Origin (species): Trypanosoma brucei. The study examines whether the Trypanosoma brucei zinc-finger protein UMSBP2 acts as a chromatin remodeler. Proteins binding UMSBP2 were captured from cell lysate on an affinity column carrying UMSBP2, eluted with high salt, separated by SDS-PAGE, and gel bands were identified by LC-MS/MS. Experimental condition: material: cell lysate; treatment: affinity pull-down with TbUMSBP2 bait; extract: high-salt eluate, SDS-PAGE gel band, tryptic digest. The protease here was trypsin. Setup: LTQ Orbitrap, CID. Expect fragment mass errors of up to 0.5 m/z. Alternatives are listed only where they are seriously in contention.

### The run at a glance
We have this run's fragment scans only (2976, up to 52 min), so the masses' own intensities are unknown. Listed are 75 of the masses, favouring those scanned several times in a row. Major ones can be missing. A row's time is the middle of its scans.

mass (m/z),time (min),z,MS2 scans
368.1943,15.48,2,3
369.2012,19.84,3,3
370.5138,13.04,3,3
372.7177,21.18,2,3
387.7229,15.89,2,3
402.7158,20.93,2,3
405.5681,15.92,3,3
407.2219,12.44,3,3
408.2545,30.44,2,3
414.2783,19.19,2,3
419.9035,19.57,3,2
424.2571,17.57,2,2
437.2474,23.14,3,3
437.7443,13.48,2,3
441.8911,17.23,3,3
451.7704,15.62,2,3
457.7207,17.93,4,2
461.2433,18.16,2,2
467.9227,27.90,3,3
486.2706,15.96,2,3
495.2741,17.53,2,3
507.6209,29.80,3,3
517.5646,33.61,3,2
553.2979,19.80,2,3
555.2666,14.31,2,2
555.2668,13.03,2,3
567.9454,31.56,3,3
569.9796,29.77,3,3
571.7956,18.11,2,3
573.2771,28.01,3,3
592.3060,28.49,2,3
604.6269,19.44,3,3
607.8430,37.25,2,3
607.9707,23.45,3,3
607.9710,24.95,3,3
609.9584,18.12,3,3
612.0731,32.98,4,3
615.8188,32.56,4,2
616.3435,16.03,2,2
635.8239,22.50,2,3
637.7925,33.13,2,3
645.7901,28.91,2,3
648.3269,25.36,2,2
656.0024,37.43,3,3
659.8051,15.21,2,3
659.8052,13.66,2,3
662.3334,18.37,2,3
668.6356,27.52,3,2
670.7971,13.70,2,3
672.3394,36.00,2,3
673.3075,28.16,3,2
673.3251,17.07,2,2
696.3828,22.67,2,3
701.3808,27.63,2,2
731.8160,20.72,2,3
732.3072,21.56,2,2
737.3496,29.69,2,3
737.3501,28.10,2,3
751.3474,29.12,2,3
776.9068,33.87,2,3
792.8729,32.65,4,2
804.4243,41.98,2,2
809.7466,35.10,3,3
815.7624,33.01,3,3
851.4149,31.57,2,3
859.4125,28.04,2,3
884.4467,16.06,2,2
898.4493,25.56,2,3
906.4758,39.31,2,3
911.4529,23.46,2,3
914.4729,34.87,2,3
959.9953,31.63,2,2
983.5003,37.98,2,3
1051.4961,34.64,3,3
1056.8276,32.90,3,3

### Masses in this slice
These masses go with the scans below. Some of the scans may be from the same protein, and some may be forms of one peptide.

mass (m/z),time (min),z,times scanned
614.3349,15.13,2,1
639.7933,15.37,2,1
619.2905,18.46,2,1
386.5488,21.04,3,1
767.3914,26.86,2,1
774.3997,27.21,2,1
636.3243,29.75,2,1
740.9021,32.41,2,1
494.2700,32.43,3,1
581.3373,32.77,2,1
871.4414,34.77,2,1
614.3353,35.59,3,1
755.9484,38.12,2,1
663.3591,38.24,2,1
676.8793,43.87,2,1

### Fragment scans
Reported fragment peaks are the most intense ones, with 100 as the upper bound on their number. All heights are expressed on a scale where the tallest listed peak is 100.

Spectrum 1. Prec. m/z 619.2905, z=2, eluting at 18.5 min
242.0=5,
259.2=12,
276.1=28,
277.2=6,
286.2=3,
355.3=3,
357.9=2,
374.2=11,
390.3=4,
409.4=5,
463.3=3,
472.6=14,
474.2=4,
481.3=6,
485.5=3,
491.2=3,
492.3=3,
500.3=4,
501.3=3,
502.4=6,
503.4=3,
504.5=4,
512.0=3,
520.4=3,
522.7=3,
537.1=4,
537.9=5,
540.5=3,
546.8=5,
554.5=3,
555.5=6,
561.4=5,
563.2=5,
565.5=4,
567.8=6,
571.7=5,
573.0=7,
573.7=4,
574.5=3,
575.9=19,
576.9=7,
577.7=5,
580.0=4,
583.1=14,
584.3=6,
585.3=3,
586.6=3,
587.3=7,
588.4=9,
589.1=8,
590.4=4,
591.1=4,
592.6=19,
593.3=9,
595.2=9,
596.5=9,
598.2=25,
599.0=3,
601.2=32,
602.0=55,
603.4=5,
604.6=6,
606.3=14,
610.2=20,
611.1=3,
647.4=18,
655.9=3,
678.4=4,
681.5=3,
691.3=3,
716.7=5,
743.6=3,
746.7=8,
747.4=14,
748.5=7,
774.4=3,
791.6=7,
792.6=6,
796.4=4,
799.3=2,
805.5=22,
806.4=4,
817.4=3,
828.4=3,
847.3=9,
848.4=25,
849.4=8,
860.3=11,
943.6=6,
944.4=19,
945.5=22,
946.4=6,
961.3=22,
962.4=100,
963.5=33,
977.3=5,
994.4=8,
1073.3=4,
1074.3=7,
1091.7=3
Annotation:
y3 374.2
y6 747.4
y7 848.4
y8 962.4
b2 276.1
b4 491.2
b5 606.3
y8-H2O 944.4
y8-NH3 945.5
b2-NH3 259.2
b4-NH3 474.2
b7-NH3 847.3
b8-NH3 961.3
a4 463.3
p-H2O++ 610.2
y6 iso1 748.5
y7 iso1 849.4
y8-NH3 iso1 946.4
y8 iso1 963.5
Candidate peptides:
1. FQNTDEENIK 99%
Source protein: Uncharacterized protein (Tb10.61.2850, Q388J6)

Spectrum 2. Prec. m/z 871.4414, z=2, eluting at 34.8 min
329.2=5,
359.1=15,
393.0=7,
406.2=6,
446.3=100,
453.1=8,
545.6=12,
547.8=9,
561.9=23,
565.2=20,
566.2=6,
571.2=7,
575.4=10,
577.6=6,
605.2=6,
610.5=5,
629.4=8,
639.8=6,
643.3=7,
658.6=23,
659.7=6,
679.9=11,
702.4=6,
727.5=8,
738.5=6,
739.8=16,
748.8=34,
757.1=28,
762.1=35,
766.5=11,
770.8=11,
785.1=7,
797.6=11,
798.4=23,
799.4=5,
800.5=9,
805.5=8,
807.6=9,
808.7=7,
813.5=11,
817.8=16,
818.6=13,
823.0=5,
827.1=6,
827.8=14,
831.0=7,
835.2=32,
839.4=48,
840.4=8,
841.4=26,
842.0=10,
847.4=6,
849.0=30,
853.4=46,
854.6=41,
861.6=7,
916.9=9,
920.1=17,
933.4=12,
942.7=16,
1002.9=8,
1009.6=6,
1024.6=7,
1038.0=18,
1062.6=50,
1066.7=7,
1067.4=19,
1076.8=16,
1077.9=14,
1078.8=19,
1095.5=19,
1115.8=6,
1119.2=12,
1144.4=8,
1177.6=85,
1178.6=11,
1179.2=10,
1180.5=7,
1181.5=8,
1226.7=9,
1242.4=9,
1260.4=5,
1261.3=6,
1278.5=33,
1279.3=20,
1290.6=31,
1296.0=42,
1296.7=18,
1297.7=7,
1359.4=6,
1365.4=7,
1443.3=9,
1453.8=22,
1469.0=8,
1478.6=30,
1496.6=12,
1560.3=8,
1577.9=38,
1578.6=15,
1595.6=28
Annotation:
y3 359.1
y4 446.3
y7 805.5
y8 933.4
y9 1062.6
y10 1177.6
y11 1290.6
y12 1453.8
y12++ 727.5
y14++ 827.8
b5 565.2
b11 1296.7
b13 1496.6
b9-NH3 1067.4
b10-NH3 1180.5
b11-H2O 1278.5
b13-H2O 1478.6
b5 iso1 566.2
y10 iso1 1178.6
b11-H2O iso1 1279.3
b11 iso1 1297.7
Candidate peptides:
1. SNSYLDEQM[Oxidation]LVSIVK 99%
Source protein: Present in the outer mitochondrial membrane proteome 10 (Tb11.01.4740, Q382L8)

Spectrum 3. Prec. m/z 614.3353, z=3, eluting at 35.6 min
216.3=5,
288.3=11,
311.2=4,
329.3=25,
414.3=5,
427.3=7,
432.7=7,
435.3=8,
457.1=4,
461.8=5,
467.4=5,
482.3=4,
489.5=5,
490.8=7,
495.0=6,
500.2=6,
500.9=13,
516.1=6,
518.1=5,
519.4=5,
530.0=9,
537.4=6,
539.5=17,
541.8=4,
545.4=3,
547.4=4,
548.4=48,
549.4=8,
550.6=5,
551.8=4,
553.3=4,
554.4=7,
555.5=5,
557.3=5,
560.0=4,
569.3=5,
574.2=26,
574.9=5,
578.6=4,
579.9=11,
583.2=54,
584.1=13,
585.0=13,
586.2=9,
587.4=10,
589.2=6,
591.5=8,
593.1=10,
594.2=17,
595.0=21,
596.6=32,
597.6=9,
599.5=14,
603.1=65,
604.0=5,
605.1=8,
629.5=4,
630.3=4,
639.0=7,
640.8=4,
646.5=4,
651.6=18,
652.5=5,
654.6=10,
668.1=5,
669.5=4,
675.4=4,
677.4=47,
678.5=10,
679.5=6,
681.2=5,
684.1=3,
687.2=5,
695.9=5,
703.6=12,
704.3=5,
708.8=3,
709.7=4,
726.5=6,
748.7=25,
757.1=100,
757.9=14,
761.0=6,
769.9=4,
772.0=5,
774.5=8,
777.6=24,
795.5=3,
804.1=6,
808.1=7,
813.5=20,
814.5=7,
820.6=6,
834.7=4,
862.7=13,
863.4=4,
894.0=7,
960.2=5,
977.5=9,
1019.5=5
Annotation:
y2 288.3
y3 435.3
y4 548.4
y5 677.4
y7 862.7
y8 977.5
y10++ 594.2
y13++ 757.1
y14++ 813.5
b2 216.3
b3 329.3
b5 539.5
b6 654.6
b11++ 583.2
b14++ 777.6
y4 iso1 549.4
y5 iso1 678.5
Candidate peptides:
1. SKIPLDPLDNAELM[Oxidation]LR 99%
Source protein: Uncharacterized protein (Tb10.61.2850, Q388J6)

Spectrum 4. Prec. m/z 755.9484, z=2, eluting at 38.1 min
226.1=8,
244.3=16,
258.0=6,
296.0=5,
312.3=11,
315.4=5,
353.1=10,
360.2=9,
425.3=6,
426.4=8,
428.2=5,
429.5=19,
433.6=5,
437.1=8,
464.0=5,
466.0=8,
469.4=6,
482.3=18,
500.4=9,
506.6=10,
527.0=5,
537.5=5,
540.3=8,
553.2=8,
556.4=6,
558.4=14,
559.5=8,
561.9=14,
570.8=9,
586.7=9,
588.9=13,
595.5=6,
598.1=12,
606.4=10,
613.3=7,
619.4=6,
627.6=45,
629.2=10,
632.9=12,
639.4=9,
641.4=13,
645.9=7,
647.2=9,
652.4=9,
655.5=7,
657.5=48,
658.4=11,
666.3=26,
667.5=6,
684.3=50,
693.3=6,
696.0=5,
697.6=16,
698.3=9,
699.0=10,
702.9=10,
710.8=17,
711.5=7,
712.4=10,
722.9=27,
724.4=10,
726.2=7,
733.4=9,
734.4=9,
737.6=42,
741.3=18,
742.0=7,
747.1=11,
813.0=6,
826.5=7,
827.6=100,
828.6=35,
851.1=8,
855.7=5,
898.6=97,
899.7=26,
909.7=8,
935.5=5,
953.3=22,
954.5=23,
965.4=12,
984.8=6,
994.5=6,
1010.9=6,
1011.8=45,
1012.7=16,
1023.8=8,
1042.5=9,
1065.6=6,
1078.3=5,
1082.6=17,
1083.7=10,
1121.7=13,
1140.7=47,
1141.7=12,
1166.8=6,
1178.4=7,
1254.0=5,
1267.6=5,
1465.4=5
Annotation:
y2 244.3
y5 558.4
y6 657.5
y8 827.6
y9 898.6
y10 1011.8
y10++ 506.6
y11 1140.7
y11++ 570.8
y12++ 627.6
y14++ 712.4
b5 500.4
b6 613.3
b11 1082.6
b13 1267.6
y5-H2O 540.3
y6-H2O 639.4
b5-H2O 482.3
b6-H2O 595.5
b10-H2O 935.5
b12-H2O 1121.7
b7 or y13++ 684.3
p-H2O++ 747.1
y6 iso1 658.4
y8 iso1 828.6
y9 iso1 899.7
y10 iso1 1012.7
b11 iso1 1083.7
y11 iso1 1141.7
Candidate peptides:
1. SGLLELAGLVEGKPK 99%
Source protein: Uncharacterized protein (Tb10.61.2850, Q388J6)

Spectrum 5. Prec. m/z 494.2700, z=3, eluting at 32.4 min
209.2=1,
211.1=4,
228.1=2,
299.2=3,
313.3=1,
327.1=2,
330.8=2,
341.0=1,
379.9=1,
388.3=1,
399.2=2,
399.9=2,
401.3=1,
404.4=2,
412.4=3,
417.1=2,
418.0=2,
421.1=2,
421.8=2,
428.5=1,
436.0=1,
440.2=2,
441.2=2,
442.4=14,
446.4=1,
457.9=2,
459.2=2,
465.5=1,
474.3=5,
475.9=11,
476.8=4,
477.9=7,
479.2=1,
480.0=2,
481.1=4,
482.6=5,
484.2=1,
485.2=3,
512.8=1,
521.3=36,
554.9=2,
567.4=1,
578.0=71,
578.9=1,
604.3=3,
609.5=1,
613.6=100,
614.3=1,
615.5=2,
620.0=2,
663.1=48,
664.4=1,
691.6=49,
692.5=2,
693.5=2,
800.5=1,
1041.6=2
Annotation:
y7++ 477.9
y8++ 521.3
y9++ 578.0
y10++ 613.6
y11++ 663.1
y11+++ 442.4
y12++ 691.6
b4 327.1
b5 440.2
y10-H2O++ 604.3
a3 228.1
a4 299.2
a5 412.4
Candidate peptides:
1. VGVAISFFNEKNR 99%
Source protein: Probable eukaryotic initiation factor 4A (Tb10.61.2130, Q388E8)

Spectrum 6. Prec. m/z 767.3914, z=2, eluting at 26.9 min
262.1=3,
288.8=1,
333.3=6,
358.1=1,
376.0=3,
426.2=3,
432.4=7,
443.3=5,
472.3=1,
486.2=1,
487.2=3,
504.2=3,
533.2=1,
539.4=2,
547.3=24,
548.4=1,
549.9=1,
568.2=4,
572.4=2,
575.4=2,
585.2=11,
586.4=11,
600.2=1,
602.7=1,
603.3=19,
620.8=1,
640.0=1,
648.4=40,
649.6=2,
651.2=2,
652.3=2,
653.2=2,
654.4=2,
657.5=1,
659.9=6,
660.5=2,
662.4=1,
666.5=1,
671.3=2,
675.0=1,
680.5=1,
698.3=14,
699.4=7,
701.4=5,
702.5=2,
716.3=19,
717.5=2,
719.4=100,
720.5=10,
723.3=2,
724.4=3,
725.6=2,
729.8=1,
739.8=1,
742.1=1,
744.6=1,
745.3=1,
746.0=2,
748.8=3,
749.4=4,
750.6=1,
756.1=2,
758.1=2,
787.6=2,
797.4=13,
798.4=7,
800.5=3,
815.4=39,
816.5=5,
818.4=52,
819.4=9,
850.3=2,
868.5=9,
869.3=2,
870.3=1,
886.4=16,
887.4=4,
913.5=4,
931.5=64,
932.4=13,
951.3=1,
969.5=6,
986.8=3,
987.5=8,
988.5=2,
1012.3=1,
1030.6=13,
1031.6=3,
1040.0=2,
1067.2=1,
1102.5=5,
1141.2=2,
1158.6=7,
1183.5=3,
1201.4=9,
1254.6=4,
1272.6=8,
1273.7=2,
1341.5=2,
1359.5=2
Annotation:
y2 262.1
y3 333.3
y4 432.4
y5 547.3
y6 648.4
y7 719.4
y8 818.4
y9 931.5
y10 1030.6
y11 1158.6
y12++ 659.9
b4 376.0
b5 504.2
b6 603.3
b7 716.3
b8 815.4
b9 886.4
b10 987.5
b11 1102.5
b12 1201.4
b13 1272.6
y7-H2O 701.4
y8-H2O 800.5
y9-H2O 913.5
b5-NH3 487.2
b6-H2O 585.2
b6-NH3 586.4
b7-H2O 698.3
b8-H2O 797.4
b9-H2O 868.5
b10-H2O 969.5
b12-H2O 1183.5
b13-H2O 1254.6
a6 575.4
y5 iso1 548.4
y6 iso1 649.6
y7-H2O iso1 702.5
b7 iso1 717.5
y7 iso1 720.5
b8 iso1 816.5
y8 iso1 819.4
b9-H2O iso1 869.3
b9 iso1 887.4
y9 iso1 932.4
b10 iso1 988.5
y10 iso1 1031.6
b13 iso1 1273.7
Candidate peptides:
1. SGAC[Carbamidomethyl]QVLVATDVASR 99%
Source protein: Probable eukaryotic initiation factor 4A (Tb10.61.2130, Q388E8)

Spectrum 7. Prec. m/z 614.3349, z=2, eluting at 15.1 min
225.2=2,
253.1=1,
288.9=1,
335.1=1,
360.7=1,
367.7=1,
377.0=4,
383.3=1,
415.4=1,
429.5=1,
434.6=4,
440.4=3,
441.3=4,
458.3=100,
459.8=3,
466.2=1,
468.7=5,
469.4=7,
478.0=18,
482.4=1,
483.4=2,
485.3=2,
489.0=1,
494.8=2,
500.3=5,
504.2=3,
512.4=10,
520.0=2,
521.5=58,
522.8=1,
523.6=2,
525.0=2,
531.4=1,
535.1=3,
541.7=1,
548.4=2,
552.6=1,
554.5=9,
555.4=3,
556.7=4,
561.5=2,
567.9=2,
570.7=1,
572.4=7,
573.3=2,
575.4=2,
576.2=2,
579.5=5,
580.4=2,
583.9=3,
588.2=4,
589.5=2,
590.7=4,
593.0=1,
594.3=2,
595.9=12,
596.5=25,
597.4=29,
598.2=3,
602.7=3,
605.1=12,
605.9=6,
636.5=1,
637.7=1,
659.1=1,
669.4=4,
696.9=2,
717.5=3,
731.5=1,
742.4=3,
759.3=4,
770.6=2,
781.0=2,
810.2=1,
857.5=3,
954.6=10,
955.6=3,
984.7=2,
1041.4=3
Annotation:
y4 469.4
y6 669.4
y7 770.6
y8 857.5
y9 954.6
y9++ 478.0
y10 1041.4
y10++ 521.5
b5 458.3
b8 759.3
y10-H2O++ 512.4
b5-H2O 440.4
p-H2O++ 605.1
y9 iso1 955.6
Candidate peptides:
1. SVSPSTAEPKPK 99%
Source protein: Present in the outer mitochondrial membrane proteome 10 (Tb11.01.4740, Q382L8)

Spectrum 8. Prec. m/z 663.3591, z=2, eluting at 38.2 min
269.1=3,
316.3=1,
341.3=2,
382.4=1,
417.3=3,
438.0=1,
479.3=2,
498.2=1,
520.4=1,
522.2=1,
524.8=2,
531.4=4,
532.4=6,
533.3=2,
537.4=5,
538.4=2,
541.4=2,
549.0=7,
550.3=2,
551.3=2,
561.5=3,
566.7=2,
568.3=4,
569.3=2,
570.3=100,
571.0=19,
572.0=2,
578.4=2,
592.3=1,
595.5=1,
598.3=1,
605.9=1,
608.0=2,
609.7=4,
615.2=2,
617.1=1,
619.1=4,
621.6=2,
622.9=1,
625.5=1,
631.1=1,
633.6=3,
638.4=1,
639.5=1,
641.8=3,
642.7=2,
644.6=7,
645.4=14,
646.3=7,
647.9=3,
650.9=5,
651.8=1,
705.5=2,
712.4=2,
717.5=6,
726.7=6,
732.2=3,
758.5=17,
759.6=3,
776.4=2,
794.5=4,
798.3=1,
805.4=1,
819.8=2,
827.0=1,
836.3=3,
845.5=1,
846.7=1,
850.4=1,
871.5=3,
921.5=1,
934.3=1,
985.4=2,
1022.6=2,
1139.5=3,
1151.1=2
Annotation:
y3 417.3
y4 532.4
y5 645.4
y6 758.5
y7 871.5
y10++ 570.3
b6 568.3
b8 794.5
b10 1022.6
b6-H2O 550.3
b6-NH3 551.3
y4 iso1 533.3
y5 iso1 646.3
y6 iso1 759.6
Candidate peptides:
1. DAPGNILLDLER 99%
Source protein: Cytosolic leucyl aminopeptidase (lap, Q6Q833)

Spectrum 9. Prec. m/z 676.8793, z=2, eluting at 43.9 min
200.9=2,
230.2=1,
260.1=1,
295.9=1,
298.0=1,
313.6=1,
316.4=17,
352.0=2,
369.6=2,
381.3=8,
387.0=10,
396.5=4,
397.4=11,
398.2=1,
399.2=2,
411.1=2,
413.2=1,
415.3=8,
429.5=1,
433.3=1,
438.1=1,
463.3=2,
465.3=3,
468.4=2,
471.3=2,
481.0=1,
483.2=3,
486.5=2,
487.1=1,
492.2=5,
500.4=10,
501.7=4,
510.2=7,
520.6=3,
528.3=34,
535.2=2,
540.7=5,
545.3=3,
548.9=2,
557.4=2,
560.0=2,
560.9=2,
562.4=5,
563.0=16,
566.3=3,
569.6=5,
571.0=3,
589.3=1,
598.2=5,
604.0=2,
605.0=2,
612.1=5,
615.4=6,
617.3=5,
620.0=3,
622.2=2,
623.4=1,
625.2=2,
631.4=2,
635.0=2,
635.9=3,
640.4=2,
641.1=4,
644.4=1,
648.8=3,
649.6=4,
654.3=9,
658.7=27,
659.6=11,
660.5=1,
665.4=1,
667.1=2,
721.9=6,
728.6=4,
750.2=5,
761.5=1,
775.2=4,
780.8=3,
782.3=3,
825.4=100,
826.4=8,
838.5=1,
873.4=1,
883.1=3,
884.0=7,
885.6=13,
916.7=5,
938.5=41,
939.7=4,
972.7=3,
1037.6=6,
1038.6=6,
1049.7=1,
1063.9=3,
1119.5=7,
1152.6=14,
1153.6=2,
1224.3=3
Annotation:
y3 381.3
y5 615.4
y7 825.4
y8 938.5
y9 1037.6
y10 1152.6
b3 316.4
b4 415.3
b5 528.3
b8 885.6
b10 1119.5
y5-NH3 598.2
b4-H2O 397.4
a4 387.0
a5 500.4
y7 iso1 826.4
y8 iso1 939.7
y10 iso1 1153.6
Candidate peptides:
1. SLDVLPLFSFSK 99%
Source protein: Cytosolic leucyl aminopeptidase (lap, Q6Q833)

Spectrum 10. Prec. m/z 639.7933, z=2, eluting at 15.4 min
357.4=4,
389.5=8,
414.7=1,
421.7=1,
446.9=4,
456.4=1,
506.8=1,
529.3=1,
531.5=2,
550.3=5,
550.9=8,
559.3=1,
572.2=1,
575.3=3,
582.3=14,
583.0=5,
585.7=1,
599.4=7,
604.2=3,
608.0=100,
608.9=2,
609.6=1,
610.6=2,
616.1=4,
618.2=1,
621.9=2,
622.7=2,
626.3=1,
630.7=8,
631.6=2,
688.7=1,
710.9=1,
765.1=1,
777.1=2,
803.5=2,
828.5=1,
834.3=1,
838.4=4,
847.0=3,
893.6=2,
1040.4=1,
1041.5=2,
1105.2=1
Annotation: none
Candidate peptides: unknown

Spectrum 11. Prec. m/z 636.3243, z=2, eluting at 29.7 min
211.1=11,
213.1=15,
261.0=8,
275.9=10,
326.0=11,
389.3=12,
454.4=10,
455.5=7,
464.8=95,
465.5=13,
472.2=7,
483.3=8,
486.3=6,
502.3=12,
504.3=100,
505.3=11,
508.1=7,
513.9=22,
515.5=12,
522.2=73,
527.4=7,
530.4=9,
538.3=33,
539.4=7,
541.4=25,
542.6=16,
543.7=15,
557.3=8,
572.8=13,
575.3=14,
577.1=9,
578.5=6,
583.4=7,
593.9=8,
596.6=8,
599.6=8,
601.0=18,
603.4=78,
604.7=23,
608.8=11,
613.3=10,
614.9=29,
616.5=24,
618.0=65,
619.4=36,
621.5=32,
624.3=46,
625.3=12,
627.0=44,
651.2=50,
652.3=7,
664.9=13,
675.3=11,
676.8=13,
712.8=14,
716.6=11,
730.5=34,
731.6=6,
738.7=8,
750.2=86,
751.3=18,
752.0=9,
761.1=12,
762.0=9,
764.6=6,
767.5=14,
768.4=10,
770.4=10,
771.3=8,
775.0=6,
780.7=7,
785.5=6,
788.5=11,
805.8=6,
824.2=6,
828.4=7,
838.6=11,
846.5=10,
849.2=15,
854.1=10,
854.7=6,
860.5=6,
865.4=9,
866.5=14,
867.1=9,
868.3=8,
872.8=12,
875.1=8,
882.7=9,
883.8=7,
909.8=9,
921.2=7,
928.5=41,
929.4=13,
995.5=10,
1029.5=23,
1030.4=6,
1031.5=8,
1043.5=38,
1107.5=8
Annotation:
y3 389.3
y4 504.3
y5 603.4
y6 716.6
y8 928.5
y8++ 464.8
y9 1043.5
y9++ 522.2
y4-H2O 486.3
b2-H2O 211.1
b3-H2O 326.0
b5-H2O 538.3
b8-H2O 865.4
b10-H2O 1107.5
p-H2O++ 627.0
y4 iso1 505.3
b5-H2O iso1 539.4
y8 iso1 929.4
Candidate peptides:
1. EVDPDLVDLEK 99%
Source protein: Uncharacterized protein (Tb10.61.2850, Q388J6)

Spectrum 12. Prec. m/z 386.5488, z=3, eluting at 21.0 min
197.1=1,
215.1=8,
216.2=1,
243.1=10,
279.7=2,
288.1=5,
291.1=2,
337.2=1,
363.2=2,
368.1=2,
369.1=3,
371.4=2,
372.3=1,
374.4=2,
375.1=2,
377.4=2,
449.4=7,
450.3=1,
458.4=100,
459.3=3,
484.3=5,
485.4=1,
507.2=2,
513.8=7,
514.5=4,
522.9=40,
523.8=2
Annotation:
y2 288.1
y7++ 458.4
y8++ 522.9
y7-H2O++ 449.4
y8-H2O++ 513.8
a2 215.1
b2 or b4++ 243.1
Candidate peptides:
1. LEEIDRNIR 90%
Source protein: 69 kDa paraflagellar rod protein (PFRA, P22225)

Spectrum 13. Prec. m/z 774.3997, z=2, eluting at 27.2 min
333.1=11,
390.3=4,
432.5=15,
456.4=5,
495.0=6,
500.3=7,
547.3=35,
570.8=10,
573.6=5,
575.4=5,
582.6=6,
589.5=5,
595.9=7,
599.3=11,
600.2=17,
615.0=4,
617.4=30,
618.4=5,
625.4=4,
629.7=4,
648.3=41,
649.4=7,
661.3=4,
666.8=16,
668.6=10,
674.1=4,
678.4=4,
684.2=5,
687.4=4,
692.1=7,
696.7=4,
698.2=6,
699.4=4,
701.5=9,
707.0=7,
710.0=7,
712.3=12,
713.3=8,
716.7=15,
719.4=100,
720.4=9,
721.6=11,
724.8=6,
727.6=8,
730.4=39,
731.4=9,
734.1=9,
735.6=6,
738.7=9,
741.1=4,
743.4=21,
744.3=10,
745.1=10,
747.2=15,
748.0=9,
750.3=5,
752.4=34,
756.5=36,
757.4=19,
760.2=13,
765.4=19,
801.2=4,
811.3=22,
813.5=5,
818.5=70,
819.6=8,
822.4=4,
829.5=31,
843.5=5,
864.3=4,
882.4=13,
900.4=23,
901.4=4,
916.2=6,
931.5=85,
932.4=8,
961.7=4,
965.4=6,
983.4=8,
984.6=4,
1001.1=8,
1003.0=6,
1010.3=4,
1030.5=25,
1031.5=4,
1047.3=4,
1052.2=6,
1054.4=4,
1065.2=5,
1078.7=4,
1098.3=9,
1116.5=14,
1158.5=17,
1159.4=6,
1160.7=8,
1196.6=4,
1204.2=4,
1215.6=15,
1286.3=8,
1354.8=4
Relative to scan 6, this peptide measures about 14.02 Da heavier. Shared peaks include that scan's y3, y5, y6, y7, y8, y9, y10 and y11. Shifted by that mass: that scan's b4 to 390.3, b6 to 617.4, b7 to 730.4, b8 to 829.5, b9 to 900.4.
Annotation:
y3 333.1
y5 547.3
y6 648.3
y7 719.4
y8 818.5
y9 931.5
y10 1030.5
y11 1158.5
y12++ 666.8
b4 390.3
b6 617.4
b7 730.4
b8 829.5
b9 900.4
b11 1116.5
b12 1215.6
b5-H2O 500.3
b6-H2O 599.3
b6-NH3 600.2
b8-H2O 811.3
b9-H2O 882.4
b10-H2O 983.4
p-H2O++ 765.4
b6 iso1 618.4
y6 iso1 649.4
y7 iso1 720.4
b7 iso1 731.4
y8 iso1 819.6
b9 iso1 901.4
y9 iso1 932.4
y10 iso1 1031.5
y11 iso1 1159.4
Candidate peptides:
1. SGAC[Propionamide]QVLVATDVASR 75%
2. something unlisted 25%
Source protein: Probable eukaryotic initiation factor 4A (Tb10.61.2130, Q388E8), if the peptide is right

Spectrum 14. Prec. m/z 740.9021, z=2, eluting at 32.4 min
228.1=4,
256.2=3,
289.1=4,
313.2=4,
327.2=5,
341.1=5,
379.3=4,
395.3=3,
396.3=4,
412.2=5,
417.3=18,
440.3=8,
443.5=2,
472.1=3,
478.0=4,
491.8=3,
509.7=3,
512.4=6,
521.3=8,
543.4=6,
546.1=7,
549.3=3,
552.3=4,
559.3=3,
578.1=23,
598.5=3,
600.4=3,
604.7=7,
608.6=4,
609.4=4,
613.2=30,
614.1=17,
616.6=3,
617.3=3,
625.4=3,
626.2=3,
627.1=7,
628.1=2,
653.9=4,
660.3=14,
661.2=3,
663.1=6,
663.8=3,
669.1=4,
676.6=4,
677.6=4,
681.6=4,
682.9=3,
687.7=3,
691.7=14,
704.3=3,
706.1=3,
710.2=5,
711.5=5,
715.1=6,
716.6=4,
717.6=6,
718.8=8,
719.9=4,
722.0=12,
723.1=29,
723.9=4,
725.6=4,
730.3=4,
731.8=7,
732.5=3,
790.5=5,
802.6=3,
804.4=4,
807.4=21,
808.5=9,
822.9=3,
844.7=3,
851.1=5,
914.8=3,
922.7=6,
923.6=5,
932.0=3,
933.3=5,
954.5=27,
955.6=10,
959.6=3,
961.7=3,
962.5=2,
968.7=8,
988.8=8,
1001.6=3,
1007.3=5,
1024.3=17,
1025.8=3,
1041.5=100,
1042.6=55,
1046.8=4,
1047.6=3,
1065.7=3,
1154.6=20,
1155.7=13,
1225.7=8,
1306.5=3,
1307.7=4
The same neutral mass as scan 5, in a different charge state and at about the same time. Shared peaks include scan 5's b4, b5, y8++, y9++, y10++ and y12++.
Annotation:
y2 289.1
y3 417.3
y5 660.3
y6 807.4
y7 954.5
y8 1041.5
y8++ 521.3
y9 1154.6
y9++ 578.1
y10 1225.7
y10++ 613.2
y12++ 691.7
b3 256.2
b4 327.2
b5 440.3
y11-NH3 1307.7
a5 412.2
y5 iso1 661.2
y6 iso1 808.5
y7 iso1 955.6
y8 iso1 1042.6
y9 iso1 1155.7
Candidate peptides:
1. VGVAISFFNEKNR 99%
Source protein: Probable eukaryotic initiation factor 4A (Tb10.61.2130, Q388E8)

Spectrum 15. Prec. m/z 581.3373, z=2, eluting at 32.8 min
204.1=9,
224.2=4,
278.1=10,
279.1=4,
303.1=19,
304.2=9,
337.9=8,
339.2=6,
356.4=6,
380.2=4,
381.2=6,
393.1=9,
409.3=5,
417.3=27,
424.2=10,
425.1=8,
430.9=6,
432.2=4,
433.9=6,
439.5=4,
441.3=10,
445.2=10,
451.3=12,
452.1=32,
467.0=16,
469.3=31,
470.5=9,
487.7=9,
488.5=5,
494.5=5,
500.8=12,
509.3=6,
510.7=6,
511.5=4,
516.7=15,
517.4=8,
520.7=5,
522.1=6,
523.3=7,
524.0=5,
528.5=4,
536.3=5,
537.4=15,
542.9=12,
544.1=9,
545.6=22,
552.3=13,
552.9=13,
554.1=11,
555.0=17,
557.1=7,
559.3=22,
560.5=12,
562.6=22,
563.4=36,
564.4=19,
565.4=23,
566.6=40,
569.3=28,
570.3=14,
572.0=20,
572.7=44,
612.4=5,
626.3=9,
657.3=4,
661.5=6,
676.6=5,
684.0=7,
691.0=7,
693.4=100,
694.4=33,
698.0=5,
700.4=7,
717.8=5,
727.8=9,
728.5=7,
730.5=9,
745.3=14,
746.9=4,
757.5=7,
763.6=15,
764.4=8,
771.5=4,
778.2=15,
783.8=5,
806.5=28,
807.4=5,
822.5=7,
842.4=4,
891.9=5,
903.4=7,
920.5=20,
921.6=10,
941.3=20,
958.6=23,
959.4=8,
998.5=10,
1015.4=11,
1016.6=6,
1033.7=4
Annotation:
y2 204.1
y3 303.1
y4 417.3
y6 693.4
y7 806.5
y8 920.5
y9 1033.7
y9++ 517.4
b5 469.3
b7 745.3
b9 958.6
b3-H2O 224.2
b4-NH3 339.2
b5-H2O 451.3
b6-NH3 565.4
b8-NH3 842.4
b10-NH3 998.5
a5 441.3
p-H2O++ 572.7
y6 iso1 694.4
y7 iso1 807.4
y8 iso1 921.6
b9 iso1 959.4
Candidate peptides:
1. AGLNLIYNVGK 99%
Source protein: Cytosolic leucyl aminopeptidase (lap, Q6Q833)

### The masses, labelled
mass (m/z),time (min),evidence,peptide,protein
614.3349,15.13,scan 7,SVSPSTAEPKPK,Present in the outer mitochondrial membrane proteome 10 (Q382L8)
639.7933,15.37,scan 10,unknown,-
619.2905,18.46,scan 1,FQNTDEENIK,Uncharacterized protein (Q388J6)
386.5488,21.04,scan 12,LEEIDRNIR,PFRA
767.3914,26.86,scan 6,SGAC[Carbamidomethyl]QVLVATDVASR,Probable eukaryotic initiation factor 4A (Q388E8)
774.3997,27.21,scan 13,SGAC[Propionamide]QVLVATDVASR (uncertain),"Probable eukaryotic initiation factor 4A (Q388E8), if the peptide is right"
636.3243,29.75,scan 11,EVDPDLVDLEK,Uncharacterized protein (Q388J6)
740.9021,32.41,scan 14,VGVAISFFNEKNR,Probable eukaryotic initiation factor 4A (Q388E8)
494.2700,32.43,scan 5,VGVAISFFNEKNR,Probable eukaryotic initiation factor 4A (Q388E8)
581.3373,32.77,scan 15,AGLNLIYNVGK,lap
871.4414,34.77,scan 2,SNSYLDEQM[Oxidation]LVSIVK,Present in the outer mitochondrial membrane proteome 10 (Q382L8)
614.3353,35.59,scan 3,SKIPLDPLDNAELM[Oxidation]LR,Uncharacterized protein (Q388J6)
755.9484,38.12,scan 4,SGLLELAGLVEGKPK,Uncharacterized protein (Q388J6)
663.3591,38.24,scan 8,DAPGNILLDLER,lap
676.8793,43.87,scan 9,SLDVLPLFSFSK,lap

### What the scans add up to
- Scans 1, 3, 4 and 11: 4 peptides of Uncharacterized protein (Tb10.61.2850, Q388J6). These scans cover residues 193-208, 266-280, 408-417 and 434-444 of its 449 residues.
- Scans 2 and 7: 2 peptides of Present in the outer mitochondrial membrane proteome 10 (Tb11.01.4740, Q382L8). These scans cover residues 376-402 of its 560 residues.
- Scans 5, 6 and 14: 2 peptides of Probable eukaryotic initiation factor 4A (Tb10.61.2130, Q388E8). These scans cover residues 460-474 and 509-521 of its 660 residues. Scan 13 may belong here too.
- Scans 8, 9 and 15: 3 peptides of Cytosolic leucyl aminopeptidase (lap, Q6Q833). These scans cover residues 14-25, 87-98 and 274-284 of its 671 residues.